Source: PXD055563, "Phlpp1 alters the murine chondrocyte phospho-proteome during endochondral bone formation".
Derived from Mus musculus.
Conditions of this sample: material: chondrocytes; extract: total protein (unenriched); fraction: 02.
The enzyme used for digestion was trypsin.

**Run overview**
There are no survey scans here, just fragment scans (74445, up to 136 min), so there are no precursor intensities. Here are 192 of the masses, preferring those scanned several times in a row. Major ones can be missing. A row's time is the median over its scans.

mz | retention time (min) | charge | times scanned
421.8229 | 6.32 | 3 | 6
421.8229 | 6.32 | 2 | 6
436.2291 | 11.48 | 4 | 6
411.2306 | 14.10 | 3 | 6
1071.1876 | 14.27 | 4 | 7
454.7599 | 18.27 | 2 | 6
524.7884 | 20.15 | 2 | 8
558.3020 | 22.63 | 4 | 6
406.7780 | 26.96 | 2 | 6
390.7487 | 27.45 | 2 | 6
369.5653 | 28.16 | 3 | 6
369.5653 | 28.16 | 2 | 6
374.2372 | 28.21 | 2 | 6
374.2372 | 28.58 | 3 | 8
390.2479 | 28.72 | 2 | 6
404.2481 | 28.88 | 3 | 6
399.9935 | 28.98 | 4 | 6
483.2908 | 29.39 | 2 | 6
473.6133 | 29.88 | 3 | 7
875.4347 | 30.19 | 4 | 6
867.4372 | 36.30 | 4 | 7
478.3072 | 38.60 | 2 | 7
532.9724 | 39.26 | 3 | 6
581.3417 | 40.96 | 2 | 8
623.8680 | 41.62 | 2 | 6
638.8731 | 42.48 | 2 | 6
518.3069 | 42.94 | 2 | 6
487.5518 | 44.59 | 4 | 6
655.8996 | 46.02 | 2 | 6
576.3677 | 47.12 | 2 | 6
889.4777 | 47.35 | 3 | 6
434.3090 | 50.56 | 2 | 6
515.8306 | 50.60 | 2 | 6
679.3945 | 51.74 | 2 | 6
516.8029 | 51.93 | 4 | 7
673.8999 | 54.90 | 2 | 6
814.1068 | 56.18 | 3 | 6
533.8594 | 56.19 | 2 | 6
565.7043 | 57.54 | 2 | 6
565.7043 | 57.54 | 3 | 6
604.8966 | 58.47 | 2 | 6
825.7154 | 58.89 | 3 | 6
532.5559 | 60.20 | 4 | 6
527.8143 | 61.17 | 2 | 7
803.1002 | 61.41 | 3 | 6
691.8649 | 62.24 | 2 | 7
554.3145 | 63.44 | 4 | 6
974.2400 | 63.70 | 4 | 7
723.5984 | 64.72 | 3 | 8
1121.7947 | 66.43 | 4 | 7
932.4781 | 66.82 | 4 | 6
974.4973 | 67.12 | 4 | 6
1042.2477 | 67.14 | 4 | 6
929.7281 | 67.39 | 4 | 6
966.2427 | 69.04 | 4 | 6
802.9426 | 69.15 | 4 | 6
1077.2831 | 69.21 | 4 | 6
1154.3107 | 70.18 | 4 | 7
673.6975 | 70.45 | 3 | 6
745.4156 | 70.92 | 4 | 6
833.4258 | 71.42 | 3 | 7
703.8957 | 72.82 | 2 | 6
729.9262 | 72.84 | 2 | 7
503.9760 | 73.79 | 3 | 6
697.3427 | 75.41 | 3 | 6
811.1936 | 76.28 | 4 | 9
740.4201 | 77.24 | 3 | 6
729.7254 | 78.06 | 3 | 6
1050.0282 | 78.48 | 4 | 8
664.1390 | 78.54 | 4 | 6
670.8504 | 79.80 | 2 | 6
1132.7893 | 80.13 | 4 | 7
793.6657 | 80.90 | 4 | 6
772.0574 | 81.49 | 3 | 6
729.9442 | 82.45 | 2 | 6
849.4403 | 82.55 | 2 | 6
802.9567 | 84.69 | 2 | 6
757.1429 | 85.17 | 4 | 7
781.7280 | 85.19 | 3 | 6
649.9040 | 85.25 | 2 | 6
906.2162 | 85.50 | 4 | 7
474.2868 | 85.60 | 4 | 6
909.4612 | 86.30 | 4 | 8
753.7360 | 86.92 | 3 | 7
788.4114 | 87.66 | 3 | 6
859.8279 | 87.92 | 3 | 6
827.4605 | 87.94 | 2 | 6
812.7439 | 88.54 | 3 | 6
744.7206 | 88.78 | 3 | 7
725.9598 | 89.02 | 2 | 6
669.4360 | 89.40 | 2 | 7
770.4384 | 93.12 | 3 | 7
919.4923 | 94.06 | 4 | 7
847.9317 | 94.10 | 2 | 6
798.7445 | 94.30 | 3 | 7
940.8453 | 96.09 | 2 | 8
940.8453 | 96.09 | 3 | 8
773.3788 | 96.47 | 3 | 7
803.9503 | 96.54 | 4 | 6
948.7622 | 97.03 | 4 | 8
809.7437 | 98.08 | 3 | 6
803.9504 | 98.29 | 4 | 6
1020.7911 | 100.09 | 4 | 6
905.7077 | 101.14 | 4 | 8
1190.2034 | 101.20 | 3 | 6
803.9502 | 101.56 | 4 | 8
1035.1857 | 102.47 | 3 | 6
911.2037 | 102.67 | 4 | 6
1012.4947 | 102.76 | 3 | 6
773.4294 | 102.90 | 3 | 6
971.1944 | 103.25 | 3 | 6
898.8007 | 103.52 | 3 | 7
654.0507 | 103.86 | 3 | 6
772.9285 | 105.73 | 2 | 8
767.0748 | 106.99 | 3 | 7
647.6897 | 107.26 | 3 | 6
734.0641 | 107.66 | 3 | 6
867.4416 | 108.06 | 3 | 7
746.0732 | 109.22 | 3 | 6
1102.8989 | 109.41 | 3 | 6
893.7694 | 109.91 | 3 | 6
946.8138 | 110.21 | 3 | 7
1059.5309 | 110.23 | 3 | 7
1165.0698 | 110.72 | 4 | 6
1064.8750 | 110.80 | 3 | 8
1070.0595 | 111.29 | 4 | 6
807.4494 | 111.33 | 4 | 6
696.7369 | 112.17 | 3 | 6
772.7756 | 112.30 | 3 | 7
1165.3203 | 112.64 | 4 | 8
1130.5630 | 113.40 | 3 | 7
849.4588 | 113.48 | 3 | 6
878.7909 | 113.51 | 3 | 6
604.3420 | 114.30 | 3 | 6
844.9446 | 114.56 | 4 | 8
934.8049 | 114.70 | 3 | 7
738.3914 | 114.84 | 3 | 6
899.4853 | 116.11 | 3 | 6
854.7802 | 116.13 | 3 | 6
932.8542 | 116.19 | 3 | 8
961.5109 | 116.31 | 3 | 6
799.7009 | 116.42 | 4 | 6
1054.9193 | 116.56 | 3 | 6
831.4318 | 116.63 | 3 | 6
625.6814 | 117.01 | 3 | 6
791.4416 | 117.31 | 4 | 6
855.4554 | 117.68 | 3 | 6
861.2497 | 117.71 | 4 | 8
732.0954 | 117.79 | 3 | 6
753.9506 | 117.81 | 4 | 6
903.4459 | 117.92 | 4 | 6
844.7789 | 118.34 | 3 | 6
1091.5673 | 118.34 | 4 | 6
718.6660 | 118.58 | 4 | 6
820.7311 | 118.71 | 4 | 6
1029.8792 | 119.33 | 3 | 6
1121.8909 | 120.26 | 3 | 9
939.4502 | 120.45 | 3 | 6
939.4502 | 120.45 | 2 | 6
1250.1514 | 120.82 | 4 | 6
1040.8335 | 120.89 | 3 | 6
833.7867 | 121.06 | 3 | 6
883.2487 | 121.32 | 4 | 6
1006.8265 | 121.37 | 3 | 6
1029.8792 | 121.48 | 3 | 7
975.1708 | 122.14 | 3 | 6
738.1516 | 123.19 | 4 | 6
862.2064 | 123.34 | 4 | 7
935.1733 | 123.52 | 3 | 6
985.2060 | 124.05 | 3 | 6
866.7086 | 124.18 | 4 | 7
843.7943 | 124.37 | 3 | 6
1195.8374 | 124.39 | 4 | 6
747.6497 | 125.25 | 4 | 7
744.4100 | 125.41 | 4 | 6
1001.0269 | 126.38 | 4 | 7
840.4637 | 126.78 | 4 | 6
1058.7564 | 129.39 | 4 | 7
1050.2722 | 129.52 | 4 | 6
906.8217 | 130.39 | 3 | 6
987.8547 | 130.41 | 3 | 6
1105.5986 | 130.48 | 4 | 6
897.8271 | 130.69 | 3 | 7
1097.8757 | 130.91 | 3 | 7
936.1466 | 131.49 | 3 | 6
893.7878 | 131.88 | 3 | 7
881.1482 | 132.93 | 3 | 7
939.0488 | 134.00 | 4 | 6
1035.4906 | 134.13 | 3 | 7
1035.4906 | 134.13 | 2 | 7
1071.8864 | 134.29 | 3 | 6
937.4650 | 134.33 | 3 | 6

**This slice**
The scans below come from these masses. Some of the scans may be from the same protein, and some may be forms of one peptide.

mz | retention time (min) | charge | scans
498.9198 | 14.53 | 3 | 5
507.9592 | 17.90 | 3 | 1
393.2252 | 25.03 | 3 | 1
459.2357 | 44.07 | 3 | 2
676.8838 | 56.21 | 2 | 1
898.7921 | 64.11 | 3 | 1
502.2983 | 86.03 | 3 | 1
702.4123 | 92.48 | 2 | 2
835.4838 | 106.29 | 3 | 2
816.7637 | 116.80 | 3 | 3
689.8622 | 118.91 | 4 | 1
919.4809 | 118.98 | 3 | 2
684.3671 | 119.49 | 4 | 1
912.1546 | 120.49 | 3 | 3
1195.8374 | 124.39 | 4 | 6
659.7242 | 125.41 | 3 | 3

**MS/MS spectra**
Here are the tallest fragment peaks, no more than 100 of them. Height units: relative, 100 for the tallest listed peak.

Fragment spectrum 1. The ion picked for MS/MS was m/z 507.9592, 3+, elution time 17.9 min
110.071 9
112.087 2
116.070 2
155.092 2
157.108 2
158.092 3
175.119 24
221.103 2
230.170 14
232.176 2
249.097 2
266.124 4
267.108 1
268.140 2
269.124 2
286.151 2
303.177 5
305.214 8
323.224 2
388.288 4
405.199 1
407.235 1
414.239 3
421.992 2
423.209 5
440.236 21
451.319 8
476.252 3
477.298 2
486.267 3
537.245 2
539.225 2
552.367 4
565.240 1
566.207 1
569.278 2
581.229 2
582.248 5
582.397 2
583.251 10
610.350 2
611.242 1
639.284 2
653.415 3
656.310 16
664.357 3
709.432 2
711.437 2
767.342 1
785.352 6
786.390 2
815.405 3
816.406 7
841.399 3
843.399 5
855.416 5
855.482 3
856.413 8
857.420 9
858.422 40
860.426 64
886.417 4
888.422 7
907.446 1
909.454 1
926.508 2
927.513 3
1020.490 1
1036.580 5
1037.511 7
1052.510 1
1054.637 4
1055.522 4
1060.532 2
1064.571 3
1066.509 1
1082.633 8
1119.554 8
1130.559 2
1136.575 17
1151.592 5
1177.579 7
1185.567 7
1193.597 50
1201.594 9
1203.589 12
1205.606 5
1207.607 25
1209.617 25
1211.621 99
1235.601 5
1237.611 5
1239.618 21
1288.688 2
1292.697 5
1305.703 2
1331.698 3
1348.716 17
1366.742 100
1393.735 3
Best hit: (+304.21)-K(+304.21)ESEHQR, very likely, 90%
From: MICOS complex subunit Mic19 (Chchd3, Q9CRB9)
Peak labels:
y1	175.119
y3	440.236
y5	656.310
immonium H	110.071
b4	1082.633
cleaved tag	305.214
y6	785.352
y2	303.177
y3-17	423.209
a4	1054.637
y1-17	158.092
y2-17	286.151
y4	569.278
b5^2	610.350
y5-17	639.284
immonium R-17	112.087
y1-18	157.108
b3^2	477.298
y6-18	767.342

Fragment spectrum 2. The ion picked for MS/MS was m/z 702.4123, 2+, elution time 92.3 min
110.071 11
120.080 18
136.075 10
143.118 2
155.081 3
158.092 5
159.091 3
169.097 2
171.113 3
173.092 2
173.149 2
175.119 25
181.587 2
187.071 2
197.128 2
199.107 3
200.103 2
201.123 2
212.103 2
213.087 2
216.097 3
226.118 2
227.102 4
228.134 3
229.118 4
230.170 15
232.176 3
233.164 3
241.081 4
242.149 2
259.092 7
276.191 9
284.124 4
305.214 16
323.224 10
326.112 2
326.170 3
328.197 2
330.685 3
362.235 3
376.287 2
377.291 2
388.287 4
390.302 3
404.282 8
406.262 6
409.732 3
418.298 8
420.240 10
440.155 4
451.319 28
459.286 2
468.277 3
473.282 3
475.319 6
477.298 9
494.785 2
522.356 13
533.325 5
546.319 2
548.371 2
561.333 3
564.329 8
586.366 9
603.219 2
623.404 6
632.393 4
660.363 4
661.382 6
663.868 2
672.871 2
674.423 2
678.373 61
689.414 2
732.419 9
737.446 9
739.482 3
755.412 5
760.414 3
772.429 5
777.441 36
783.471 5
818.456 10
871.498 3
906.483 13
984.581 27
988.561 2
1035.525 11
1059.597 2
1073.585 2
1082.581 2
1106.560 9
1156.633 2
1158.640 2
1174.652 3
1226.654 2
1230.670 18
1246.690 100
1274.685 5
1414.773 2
Best hit: (+304.21)-DLVGELGAAVR, near certain, 99%
From: Tissue alpha-L-fucosidase (Fuca1, Q99LJ1)
Peak labels:
y10	984.581
y1	175.119
cleaved tag	305.214
b1	420.240
b5	818.456
y6	586.366
y1-17	158.092
b2	533.325
y8	772.429
b3	632.393
y9	871.498
y5	473.282
y3-17	328.197
b7	988.561
b4	689.414
b8	1059.597
Likely co-fragmented peptide: (+304.21)-TASNVEEAFINTAK(+304.21) [z=3] - y1 451.319, b2 477.298, y2 522.356, b3 564.329, y3 623.404, b4 678.373, y4 737.446, b5 777.441, b6 906.483, b7 1035.525, b8 1106.560

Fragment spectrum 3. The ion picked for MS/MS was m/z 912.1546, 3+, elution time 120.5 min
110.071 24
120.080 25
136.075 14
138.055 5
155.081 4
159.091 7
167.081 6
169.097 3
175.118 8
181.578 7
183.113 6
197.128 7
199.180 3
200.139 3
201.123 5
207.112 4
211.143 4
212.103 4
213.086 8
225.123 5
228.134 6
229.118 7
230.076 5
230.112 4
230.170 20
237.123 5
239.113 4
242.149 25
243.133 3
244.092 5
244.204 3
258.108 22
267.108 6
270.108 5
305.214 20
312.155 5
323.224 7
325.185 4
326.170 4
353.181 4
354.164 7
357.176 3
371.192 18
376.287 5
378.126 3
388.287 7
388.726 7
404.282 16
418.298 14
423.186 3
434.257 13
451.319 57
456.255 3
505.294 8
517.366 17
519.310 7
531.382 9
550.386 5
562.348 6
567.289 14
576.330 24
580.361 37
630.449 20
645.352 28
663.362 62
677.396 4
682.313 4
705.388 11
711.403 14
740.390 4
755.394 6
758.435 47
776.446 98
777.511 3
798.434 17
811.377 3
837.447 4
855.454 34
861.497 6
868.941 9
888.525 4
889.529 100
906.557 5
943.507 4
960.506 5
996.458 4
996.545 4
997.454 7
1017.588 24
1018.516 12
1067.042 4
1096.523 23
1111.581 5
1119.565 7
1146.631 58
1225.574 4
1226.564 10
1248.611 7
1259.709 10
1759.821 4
Best hit: (+304.21)-EAASILQELQVETYGSMEK(+304.21), near certain, 99%
From: 26S proteasome non-ATPase regulatory subunit 12 (Psmd12, Q9D8W5)
Peak labels:
b6	889.529
b5	776.446
b4	663.362
b8	1146.631
y1	451.319
b5-18	758.435
y2	580.361
y5	855.454
b4-18	645.352
internal-LQ	242.149
b7	1017.588
b3	576.330
internal-QE	258.108
cleaved tag	305.214
internal-LQE	371.192
y4	798.434
y3	711.403
immonium Y	136.075
b1	434.257
y6	1018.516
b9	1259.709
b2	505.294
internal-VE	229.118
y8	1248.611
y7	1119.565
internal-SI-18	183.113
internal-QV	228.134
y2-18	562.348
internal-EL-18	225.123
internal-SI	201.123
internal-LQE-18	353.181
internal-AAS	230.112
y5-18	837.447
internal-AAS-18	212.103
internal-QVE	357.176
internal-QV-28	200.139
internal-EL	243.133
Likely co-fragmented peptide: (+304.21)-VLIFDDSFEHEVWQDASSFR [z=3] - y1 175.118, b2 517.366, y5 567.289, b3 630.449, y6 682.313, y8 996.458

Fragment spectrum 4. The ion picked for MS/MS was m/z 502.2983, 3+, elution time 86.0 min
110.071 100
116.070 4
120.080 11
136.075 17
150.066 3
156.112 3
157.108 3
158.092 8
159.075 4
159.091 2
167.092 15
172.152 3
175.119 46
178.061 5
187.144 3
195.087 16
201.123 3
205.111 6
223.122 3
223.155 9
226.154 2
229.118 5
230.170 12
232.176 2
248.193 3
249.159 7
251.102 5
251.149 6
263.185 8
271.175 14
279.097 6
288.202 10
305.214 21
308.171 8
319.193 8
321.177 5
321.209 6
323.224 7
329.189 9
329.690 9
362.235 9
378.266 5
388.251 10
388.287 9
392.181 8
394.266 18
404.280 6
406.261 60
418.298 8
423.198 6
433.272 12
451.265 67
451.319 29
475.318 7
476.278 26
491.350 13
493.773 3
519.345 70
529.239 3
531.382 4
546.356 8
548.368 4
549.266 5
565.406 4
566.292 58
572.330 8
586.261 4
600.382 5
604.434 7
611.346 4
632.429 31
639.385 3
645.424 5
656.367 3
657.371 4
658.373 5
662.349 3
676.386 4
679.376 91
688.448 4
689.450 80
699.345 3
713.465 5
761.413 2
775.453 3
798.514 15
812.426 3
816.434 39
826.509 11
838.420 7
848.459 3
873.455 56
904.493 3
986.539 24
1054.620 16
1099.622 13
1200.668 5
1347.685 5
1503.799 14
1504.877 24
Best hit: (+304.21)-TLLGHLDYIR, near certain, 99%
From: Coatomer subunit alpha (Copa, Q8CIE6)
Peak labels:
immonium H	110.071
y5	679.376
b4	689.450
b2	519.345
y3	451.265
b1	406.261
y4	566.292
y7	873.455
y1	175.119
y6	816.434
b3	632.429
precursor	1504.877
y8	986.539
cleaved tag	305.214
immonium Y	136.075
internal-GH	195.087
b7	1054.620
internal-GH-28	167.092
a5	798.514
y2-17	271.175
y9	1099.622
a2	491.350
b5	826.509
y2	288.202
internal-HL-28	223.155
y1-17	158.092
internal-LDY	392.181
internal-LGH	308.171
a3	604.434
internal-HL	251.149
internal-DY	279.097
internal-GHLD	423.198
y4-17	549.266
a1	378.266
internal-DY-28	251.102
internal-LD	229.118
internal-HLDY	529.239
y5-17	662.349
y8^2	493.773
internal-LD-28	201.123
y1-18	157.108

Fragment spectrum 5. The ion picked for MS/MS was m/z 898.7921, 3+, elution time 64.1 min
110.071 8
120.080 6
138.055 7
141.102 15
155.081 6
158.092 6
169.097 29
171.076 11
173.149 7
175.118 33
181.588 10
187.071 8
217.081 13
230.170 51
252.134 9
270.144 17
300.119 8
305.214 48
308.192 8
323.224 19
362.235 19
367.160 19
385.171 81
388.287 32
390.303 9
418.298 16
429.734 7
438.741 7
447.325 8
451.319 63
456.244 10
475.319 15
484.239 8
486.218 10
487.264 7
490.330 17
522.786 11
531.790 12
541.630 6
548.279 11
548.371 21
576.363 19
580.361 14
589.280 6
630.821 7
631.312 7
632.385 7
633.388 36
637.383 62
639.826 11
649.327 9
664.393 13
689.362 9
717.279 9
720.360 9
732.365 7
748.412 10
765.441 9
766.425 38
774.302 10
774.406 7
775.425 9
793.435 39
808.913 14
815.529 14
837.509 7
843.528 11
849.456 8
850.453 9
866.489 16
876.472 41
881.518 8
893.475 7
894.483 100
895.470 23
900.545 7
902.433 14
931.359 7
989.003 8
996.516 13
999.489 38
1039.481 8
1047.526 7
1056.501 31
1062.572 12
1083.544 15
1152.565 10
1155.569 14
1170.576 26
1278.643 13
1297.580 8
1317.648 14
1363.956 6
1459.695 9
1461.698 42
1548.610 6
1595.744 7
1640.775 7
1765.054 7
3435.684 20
Best hit: K(+304.21)GSSETPATDVFSSTEEGEK(+304.21), near certain, 99%
From: 26S proteasome non-ATPase regulatory subunit 12 (Psmd12, Q9D8W5)
Peak labels:
b6	894.483
internal-PATD	385.171
y1	451.319
y3	637.383
cleaved tag	305.214
b6-18	876.472
b5	793.435
y4	766.425
y8	1170.576
y5	895.470
internal-TPA	270.144
b2	490.330
a6	866.489
y7	1083.544
y9	1317.648
y2	580.361
b4	664.393
y6	996.516
b10	1278.643
b8	1062.572
b8^2	531.790
b10^2	639.826
b8-18^2	522.786
y4-18	748.412
y8-18	1152.565
b11^2	689.362
b5-18	775.425
internal-TPA-18	252.134
a5	765.441
internal-PATDV	484.239
b7-18^2	487.264
b10-18^2	630.821
b6-18^2	438.741
b10-17^2	631.312
immonium F	120.080

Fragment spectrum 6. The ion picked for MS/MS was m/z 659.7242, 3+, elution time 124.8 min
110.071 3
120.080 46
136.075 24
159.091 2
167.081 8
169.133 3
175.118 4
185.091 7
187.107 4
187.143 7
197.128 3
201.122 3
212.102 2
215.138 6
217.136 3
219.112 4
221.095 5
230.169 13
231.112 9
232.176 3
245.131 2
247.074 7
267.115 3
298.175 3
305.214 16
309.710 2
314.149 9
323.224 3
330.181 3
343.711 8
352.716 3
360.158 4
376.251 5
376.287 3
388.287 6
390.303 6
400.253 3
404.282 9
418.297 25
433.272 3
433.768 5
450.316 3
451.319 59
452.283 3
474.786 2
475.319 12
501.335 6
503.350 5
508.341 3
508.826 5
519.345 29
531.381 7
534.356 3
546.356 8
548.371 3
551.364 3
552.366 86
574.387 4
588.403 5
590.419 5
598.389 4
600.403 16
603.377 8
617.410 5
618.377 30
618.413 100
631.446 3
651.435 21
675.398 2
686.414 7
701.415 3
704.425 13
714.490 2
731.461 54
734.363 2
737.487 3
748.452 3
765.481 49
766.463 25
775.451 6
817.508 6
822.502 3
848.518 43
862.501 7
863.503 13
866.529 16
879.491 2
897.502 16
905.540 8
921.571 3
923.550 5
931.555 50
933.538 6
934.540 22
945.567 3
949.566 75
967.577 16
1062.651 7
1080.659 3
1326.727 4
Best hit: (+304.21)-LTVFTTLMDVTK(+304.21), near certain, 99%
From: Acid ceramidase (Asah1, Q9WV54)
Peak labels:
b3	618.413
y2	552.366
b6-18	949.566
y1	451.319
b4	765.481
immonium F	120.080
b5-18	848.518
b2	519.345
b1	418.297
y4	766.463
y3	651.435
b6	967.577
b3-18	600.403
cleaved tag	305.214
y5	897.502
b5	866.529
internal-TL-28	187.143
b7-18	1062.651
internal-MD	247.074
internal-TL	215.138
b2-18	501.335
a1	390.303
a3	590.419
internal-LMD	360.158
b9	1326.727
a4	737.487
y4-18	748.452
b7	1080.659
internal-LM-28	217.136
internal-TV	201.122
y2-18	534.356
internal-TL-18	197.128
y5-18	879.491
internal-LM	245.131

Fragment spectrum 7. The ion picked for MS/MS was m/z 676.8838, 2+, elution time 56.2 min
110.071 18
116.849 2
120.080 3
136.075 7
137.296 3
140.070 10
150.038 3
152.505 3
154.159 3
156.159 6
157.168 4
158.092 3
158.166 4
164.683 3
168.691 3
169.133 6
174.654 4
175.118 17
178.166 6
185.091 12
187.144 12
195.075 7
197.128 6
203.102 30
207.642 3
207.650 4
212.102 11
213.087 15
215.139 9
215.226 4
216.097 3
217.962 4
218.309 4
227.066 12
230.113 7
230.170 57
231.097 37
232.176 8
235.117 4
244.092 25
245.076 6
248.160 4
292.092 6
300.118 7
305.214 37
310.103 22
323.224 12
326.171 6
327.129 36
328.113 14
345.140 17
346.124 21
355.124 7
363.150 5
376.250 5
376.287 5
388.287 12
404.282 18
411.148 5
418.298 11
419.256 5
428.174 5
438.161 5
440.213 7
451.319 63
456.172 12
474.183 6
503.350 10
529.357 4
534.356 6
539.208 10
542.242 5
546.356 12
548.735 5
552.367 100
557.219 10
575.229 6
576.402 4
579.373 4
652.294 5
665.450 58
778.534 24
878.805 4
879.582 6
Best hit: TEDQTLITK(+304.21), near certain, 99%
From: Cleavage stimulation factor subunit 3 (Cstf3, Q99LI7)
Peak labels:
y2	552.367
y1	451.319
y3	665.450
b2	231.097
cleaved tag	305.214
internal-DQT-18	327.129
a2	203.102
y4	778.534
b3	346.124
internal-DQT	345.140
b2-18	213.087
b3-18	328.113
b4-18	456.172
b5-18	557.219
y5	879.582
b4	474.183
y2-18	534.356
b5	575.229

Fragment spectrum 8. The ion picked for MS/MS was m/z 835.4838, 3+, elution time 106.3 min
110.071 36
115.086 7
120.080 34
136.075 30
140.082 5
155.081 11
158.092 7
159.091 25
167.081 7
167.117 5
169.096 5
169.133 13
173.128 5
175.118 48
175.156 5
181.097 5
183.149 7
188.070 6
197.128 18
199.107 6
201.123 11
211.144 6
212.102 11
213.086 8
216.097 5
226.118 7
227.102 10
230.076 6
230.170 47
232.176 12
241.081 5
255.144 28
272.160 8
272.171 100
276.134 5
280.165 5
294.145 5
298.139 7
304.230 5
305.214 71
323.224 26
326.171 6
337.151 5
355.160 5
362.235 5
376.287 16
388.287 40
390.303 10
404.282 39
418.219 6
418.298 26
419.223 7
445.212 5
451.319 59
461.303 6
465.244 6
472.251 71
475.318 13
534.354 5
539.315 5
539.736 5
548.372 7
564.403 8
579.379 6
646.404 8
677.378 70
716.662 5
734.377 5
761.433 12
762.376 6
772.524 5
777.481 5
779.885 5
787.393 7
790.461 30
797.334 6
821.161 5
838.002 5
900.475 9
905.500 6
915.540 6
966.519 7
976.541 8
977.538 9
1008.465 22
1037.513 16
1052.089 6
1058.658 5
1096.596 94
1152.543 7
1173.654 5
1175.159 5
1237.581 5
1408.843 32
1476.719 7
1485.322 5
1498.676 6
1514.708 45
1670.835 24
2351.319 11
Best hit: (+304.21)-VASDIWK(+304.21)PVLSIDAEPR, near certain, 99%
From: Chromosome alignment-maintaining phosphoprotein 1 (Champ1, Q8K327)
Peak labels:
y2	272.171
y10	1096.596
cleaved tag	305.214
y4	472.251
b4	677.378
y1	175.118
b1	404.282
b7	1408.843
b5	790.461
y2-17	255.144
immonium W	159.091
a1	376.287
b2	475.318
y8	900.475
b6 M+1	977.538
b6	976.541
y7	787.393
internal-AEP	298.139
y1-17	158.092
a3	534.354
y5^2	294.145

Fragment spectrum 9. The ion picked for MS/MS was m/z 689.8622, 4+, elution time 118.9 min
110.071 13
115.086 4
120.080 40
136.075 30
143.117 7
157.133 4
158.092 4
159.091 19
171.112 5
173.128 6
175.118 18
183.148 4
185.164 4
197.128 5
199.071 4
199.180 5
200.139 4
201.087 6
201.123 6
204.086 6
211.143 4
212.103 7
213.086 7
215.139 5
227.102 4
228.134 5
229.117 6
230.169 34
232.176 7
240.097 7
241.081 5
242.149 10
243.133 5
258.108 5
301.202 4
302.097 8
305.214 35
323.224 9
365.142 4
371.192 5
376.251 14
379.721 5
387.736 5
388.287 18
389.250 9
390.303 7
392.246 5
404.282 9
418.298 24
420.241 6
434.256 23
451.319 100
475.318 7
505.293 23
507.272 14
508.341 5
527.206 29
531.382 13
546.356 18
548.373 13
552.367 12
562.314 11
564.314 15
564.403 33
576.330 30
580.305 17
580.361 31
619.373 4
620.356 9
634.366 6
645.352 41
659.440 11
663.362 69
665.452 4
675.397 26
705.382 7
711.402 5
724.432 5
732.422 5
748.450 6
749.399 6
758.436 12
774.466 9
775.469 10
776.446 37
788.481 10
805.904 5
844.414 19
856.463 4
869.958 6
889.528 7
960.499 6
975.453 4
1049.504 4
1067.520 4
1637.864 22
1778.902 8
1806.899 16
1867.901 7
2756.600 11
Relative to scan 3, this peptide measures about 21.98 Da heavier. The peaks in common include scan 3's b2, b3, b4, b5, b6, y1, y2 and y3.
Best hit: (+304.21)-EAASILQELQVETYGSMEK(+304.21) with a sodium ion in place of a proton (+21.982 Da); the site is not settled, very likely, 90%
From: 26S proteasome non-ATPase regulatory subunit 12 (Psmd12, Q9D8W5)
Peak labels:
y1	451.319
b4	663.362
b4-18	645.352
b5	776.446
cleaved tag	305.214
y2	580.361
immonium Y	136.075
b3	576.330
b2	505.293
b1	434.256
b12	1637.864
b5-18	758.436
b6	889.528
y13	1867.901
a5	748.450
y3	711.402

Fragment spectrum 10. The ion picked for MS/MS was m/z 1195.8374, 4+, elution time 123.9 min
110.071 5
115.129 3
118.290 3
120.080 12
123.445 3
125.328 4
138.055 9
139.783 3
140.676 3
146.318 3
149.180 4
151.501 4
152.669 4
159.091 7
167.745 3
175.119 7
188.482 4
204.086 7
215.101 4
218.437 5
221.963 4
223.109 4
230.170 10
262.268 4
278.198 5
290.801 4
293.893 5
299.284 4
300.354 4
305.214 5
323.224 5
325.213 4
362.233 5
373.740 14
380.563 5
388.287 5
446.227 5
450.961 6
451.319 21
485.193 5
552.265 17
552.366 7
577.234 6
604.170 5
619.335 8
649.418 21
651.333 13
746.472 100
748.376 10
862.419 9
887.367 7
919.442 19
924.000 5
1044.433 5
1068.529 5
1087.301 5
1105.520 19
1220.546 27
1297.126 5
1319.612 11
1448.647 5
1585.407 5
Best hit: (+304.21)-GQEEGGGWDVEEDLELPPELDVPSGVSGSAEDGFFVPPTK(+304.21), very likely, 90%
From: Coatomer subunit alpha (Copa, Q8CIE6)
Peak labels:
y4	746.472
b9	1220.546
y1	451.319
y3	649.418
b7	919.442
b8	1105.520
internal-PPELD	552.265
y4^2	373.740
internal-PPELDV	651.333
immonium F	120.080
b10	1319.612
b4	748.376
b6	862.419
b3	619.335
y2	552.366
immonium W	159.091
b11	1448.647
cleaved tag	305.214
b1	362.233
y3^2	325.213
internal-DV	215.101

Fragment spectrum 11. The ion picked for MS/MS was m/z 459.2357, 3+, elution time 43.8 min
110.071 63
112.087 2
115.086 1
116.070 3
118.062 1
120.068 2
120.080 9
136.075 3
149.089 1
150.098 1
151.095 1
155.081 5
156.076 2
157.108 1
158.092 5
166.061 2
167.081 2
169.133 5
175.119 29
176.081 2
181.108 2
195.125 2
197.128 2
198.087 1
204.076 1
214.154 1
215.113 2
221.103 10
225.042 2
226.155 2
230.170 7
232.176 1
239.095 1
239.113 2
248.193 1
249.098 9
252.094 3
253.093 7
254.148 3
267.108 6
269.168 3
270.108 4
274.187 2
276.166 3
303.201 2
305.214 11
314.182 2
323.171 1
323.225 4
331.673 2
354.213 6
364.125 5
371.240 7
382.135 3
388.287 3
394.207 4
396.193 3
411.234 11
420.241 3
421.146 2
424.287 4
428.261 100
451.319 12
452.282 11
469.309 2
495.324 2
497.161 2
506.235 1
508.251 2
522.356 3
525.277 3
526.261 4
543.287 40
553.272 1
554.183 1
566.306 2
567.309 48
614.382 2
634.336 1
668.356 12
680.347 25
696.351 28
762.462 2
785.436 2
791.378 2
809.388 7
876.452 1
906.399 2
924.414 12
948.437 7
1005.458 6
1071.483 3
Best hit: (+304.21)-FDEHDGPVR, near certain, 99%
From: Coatomer subunit alpha (Copa, Q8CIE6)
Peak labels:
y4	428.261
immonium H	110.071
b2	567.309
y5	543.287
y1	175.119
b3	696.351
y6	680.347
a3	668.356
y8	924.414
y4-17	411.234
cleaved tag	305.214
b1	452.282
immonium F	120.080
internal-EH-18	249.098
internal-HD	253.093
b5	948.437
y7	809.388
y3	371.240
b6	1005.458
internal-EH	267.108
y3-17	354.213
internal-DEH-18	364.125
internal-GP	155.081
internal-PV-28	169.133
y1-17	158.092
a1	424.287
y5-17	526.261
internal-DGP	270.108
internal-GPV	254.148
internal-DEH	382.135
y5-18	525.277
y7-18^2	396.193
internal-PV	197.128
y7-18	791.378
immonium R-17	112.087
y8-18	906.399
y2	274.187
internal-EH-28	239.113
y6-18^2	331.673
internal-DEHD	497.161
y1-18	157.108

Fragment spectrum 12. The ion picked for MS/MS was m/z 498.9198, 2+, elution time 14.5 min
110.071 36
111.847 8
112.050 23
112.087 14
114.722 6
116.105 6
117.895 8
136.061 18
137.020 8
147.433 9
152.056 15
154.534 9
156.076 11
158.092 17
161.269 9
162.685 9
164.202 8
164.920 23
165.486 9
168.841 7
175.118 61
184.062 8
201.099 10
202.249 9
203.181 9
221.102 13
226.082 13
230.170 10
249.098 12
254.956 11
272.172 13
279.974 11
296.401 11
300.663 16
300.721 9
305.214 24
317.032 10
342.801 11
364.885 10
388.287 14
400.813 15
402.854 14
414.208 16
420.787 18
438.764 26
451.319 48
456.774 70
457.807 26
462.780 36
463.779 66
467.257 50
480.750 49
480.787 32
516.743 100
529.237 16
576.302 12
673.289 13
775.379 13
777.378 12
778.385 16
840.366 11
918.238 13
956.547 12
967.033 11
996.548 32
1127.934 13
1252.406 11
Best hit: unknown

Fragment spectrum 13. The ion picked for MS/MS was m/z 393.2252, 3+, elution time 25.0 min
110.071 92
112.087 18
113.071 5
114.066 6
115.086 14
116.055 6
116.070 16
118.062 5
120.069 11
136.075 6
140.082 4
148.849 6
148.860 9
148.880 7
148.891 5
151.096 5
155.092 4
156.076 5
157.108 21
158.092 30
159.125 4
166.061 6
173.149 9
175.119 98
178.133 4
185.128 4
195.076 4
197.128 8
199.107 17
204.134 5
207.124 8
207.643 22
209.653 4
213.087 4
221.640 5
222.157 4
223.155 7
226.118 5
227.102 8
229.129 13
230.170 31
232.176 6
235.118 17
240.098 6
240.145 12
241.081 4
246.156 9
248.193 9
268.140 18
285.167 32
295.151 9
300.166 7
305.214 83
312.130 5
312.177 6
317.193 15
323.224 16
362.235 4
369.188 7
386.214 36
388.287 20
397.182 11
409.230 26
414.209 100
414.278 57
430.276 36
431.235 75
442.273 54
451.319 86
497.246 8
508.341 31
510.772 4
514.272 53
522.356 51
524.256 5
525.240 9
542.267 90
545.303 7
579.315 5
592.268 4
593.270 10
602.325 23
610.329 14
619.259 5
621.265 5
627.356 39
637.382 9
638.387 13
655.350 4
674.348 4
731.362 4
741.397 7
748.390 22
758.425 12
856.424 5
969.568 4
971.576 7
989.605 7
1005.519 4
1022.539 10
Best hit: (+304.21)-DRGDLAAR, near certain, 99%
From: Ribonuclease H2 subunit B (Rnaseh2b, Q80ZV0)
Peak labels:
y1	175.119
cleaved tag	305.214
y4	430.276
y1-17	158.092
y6	602.325
b4	748.390
y1-18	157.108
immonium R-17	112.087
y3	317.193
y2-17	229.129
y7	758.425
y2	246.156
y5	545.303
y7-17	741.397
y3-17	300.166
b4-17	731.362

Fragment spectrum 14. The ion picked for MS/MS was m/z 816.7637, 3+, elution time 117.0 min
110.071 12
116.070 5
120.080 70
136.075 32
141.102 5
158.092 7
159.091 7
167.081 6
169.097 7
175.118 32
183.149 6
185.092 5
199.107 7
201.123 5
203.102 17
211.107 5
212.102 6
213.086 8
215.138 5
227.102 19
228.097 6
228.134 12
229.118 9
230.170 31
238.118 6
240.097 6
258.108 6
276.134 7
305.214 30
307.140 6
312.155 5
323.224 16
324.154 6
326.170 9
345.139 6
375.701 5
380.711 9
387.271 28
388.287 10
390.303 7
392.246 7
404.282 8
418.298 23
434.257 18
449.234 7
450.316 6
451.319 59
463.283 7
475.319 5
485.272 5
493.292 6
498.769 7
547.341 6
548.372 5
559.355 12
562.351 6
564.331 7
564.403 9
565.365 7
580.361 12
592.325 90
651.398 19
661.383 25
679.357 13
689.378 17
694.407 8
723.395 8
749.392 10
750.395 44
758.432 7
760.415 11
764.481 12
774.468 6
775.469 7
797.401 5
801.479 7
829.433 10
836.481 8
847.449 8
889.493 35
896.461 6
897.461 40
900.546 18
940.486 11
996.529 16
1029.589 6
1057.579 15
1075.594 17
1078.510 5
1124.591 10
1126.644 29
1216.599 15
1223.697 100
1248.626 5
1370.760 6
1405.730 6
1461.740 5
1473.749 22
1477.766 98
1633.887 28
Best hit: (+304.21)-SAEPASC(+57.02)AFPPEVLESLALR, near certain, 99%
From: Protein KTI12 homolog (Kti12, Q9D1R2)
Peak labels:
y11	1223.697
b3	592.325
immonium F	120.080
y1	175.118
cleaved tag	305.214
y10	1126.644
a4	661.383
y8	900.546
b4	689.378
y5	559.355
b5	760.415
b6-18	829.433
internal-PEV	326.170
b6	847.449
y7	801.479
b1	392.246
y1-17	158.092
b2	463.283
a3	564.331
y9	1029.589
y12	1370.760
internal-PPE	324.154
b8	1078.510
Likely co-fragmented peptide: (+304.21)-LFEFAGYDVLR [z=2] - y3 387.271, b2 565.365, b3 694.407, y8 940.486, y10 1216.599

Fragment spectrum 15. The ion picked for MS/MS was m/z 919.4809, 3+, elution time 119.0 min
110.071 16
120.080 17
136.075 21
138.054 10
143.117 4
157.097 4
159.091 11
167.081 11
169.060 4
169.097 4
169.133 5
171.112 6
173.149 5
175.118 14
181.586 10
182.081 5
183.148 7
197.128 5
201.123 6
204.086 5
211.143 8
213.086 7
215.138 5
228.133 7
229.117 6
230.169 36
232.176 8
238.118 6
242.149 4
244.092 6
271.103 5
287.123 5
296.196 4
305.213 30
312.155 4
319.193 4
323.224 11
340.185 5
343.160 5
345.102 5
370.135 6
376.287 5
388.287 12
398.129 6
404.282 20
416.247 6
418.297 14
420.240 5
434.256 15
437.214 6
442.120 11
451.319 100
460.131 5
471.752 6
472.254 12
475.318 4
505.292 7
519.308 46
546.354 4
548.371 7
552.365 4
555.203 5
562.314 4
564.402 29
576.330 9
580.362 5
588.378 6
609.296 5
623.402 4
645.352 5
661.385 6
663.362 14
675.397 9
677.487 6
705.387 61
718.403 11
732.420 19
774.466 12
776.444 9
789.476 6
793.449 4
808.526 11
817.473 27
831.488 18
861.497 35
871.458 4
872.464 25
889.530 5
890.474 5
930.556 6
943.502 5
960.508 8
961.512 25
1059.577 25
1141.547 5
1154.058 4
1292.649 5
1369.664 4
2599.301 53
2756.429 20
The same neutral mass as scan 9, in a different charge state and at about the same time. A modification may sit on another residue here, which would move the fragments between the two sites. Recurring here: scan 9's b1, b2, b3, b4, b5, b6, y1 and y2.
Best hit: (+304.21)-EAASILQELQVETYGSMEK(+304.21) with a sodium ion in place of a proton (+21.982 Da) (unlocalised), very likely, 90%
From: 26S proteasome non-ATPase regulatory subunit 12 (Psmd12, Q9D8W5)
Peak labels:
y1	451.319
cleaved tag	305.213
immonium Y	136.075
precursor	2756.429
b1	434.256
b4	663.362
b5	776.444
b3	576.330
b2	505.292
b4-18	645.352
y2	580.362
b6	889.530
y9	1369.664

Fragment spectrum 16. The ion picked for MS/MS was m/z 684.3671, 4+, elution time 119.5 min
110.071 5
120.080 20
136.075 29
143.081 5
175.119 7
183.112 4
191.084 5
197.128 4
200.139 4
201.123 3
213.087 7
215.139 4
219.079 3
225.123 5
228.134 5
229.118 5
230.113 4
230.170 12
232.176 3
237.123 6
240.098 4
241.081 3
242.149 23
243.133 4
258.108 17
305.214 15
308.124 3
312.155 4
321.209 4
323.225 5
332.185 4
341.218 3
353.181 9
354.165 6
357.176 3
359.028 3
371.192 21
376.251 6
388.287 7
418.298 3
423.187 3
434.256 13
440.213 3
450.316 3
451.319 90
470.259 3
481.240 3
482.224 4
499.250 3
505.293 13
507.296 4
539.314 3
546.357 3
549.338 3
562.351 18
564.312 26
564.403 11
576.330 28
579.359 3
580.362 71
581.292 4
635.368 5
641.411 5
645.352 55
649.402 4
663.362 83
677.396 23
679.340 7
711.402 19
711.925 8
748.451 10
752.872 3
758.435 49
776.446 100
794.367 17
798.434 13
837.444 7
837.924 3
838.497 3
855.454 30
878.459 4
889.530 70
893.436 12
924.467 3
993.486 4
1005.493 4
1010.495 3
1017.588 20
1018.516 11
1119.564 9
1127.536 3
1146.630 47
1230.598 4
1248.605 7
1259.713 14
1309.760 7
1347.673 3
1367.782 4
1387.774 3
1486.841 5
Same neutral mass as scan 3, in a different charge state. The peaks in common include scan 3's y1, y2, y3, y4, y5, y6, y7 and y8.
Best hit: (+304.21)-EAASILQELQVETYGSMEK(+304.21), near certain, 99%
From: 26S proteasome non-ATPase regulatory subunit 12 (Psmd12, Q9D8W5)
Peak labels:
b5	776.446
y1	451.319
b4	663.362
y2	580.362
b6	889.530
b4-18	645.352
b5-18	758.435
b8	1146.630
y5	855.454
immonium Y	136.075
b3	576.330
internal-LQ	242.149
internal-LQE	371.192
b7	1017.588
y3	711.402
y2-18	562.351
internal-QE	258.108
cleaved tag	305.214
b9	1259.713
y4	798.434
b2	505.293
b1	434.256
y6	1018.516
a5	748.451
internal-LQE-18	353.181
y7	1119.564
y5-18	837.444
y8	1248.605
b11	1486.841
a4	635.368
internal-EL-18	225.123
internal-SM-28	191.084
internal-QV	228.134
internal-AA	143.081
internal-VE	229.118
y8-18	1230.598
internal-SI-18	183.112
internal-QV-28	200.139
internal-AAS	230.113
internal-EL	243.133
internal-EL-28	215.139
internal-QE-18	240.098
y9	1347.673
internal-QELQ	499.250
b10	1387.774
internal-LQV	341.218
internal-SI	201.123
internal-QVE	357.176
internal-ELQV	470.259
internal-YGS	308.124
internal-SM	219.079

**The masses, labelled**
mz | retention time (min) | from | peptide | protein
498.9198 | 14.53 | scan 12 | unknown | -
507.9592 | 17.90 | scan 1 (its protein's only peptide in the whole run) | (+304.21)-K(+304.21)ESEHQR | Chchd3 (rests on one peptide)
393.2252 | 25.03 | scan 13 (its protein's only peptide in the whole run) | (+304.21)-DRGDLAAR | Rnaseh2b (rests on one peptide)
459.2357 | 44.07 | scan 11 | (+304.21)-FDEHDGPVR | Copa
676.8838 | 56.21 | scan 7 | TEDQTLITK(+304.21) | Cstf3
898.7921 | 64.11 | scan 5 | K(+304.21)GSSETPATDVFSSTEEGEK(+304.21) | Psmd12
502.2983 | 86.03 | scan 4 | (+304.21)-TLLGHLDYIR | Copa
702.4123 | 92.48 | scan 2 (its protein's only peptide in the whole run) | (+304.21)-DLVGELGAAVR | Fuca1 (rests on one peptide)
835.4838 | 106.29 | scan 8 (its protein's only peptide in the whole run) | (+304.21)-VASDIWK(+304.21)PVLSIDAEPR | Champ1 (rests on one peptide)
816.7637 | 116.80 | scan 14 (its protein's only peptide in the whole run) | (+304.21)-SAEPASC(+57.02)AFPPEVLESLALR | Kti12 (rests on one peptide)
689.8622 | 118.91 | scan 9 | (+304.21)-EAASILQELQVETYGSMEK(+304.21) with a sodium ion in place of a proton (+21.982 Da); the site is not settled | Psmd12
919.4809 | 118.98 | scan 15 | (+304.21)-EAASILQELQVETYGSMEK(+304.21) with a sodium ion in place of a proton (+21.982 Da); the site is not settled | Psmd12
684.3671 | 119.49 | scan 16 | (+304.21)-EAASILQELQVETYGSMEK(+304.21) | Psmd12
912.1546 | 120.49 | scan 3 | (+304.21)-EAASILQELQVETYGSMEK(+304.21) | Psmd12
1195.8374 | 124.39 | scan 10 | (+304.21)-GQEEGGGWDVEEDLELPPELDVPSGVSGSAEDGFFVPPTK(+304.21) | Copa
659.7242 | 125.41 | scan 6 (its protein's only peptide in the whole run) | (+304.21)-LTVFTTLMDVTK(+304.21) | Asah1 (rests on one peptide)

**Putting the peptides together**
- Scans 3, 5, 9, 15 and 16: 2 peptides of 26S proteasome non-ATPase regulatory subunit 12 (Psmd12, Q9D8W5). These scans cover residues 161-179 and 330-349 of its 456 residues.
- Scans 4, 10 and 11: 3 peptides of Coatomer subunit alpha (Copa, Q8CIE6). These scans cover residues 47-55, 88-97 and 873-912 of its 1224 residues.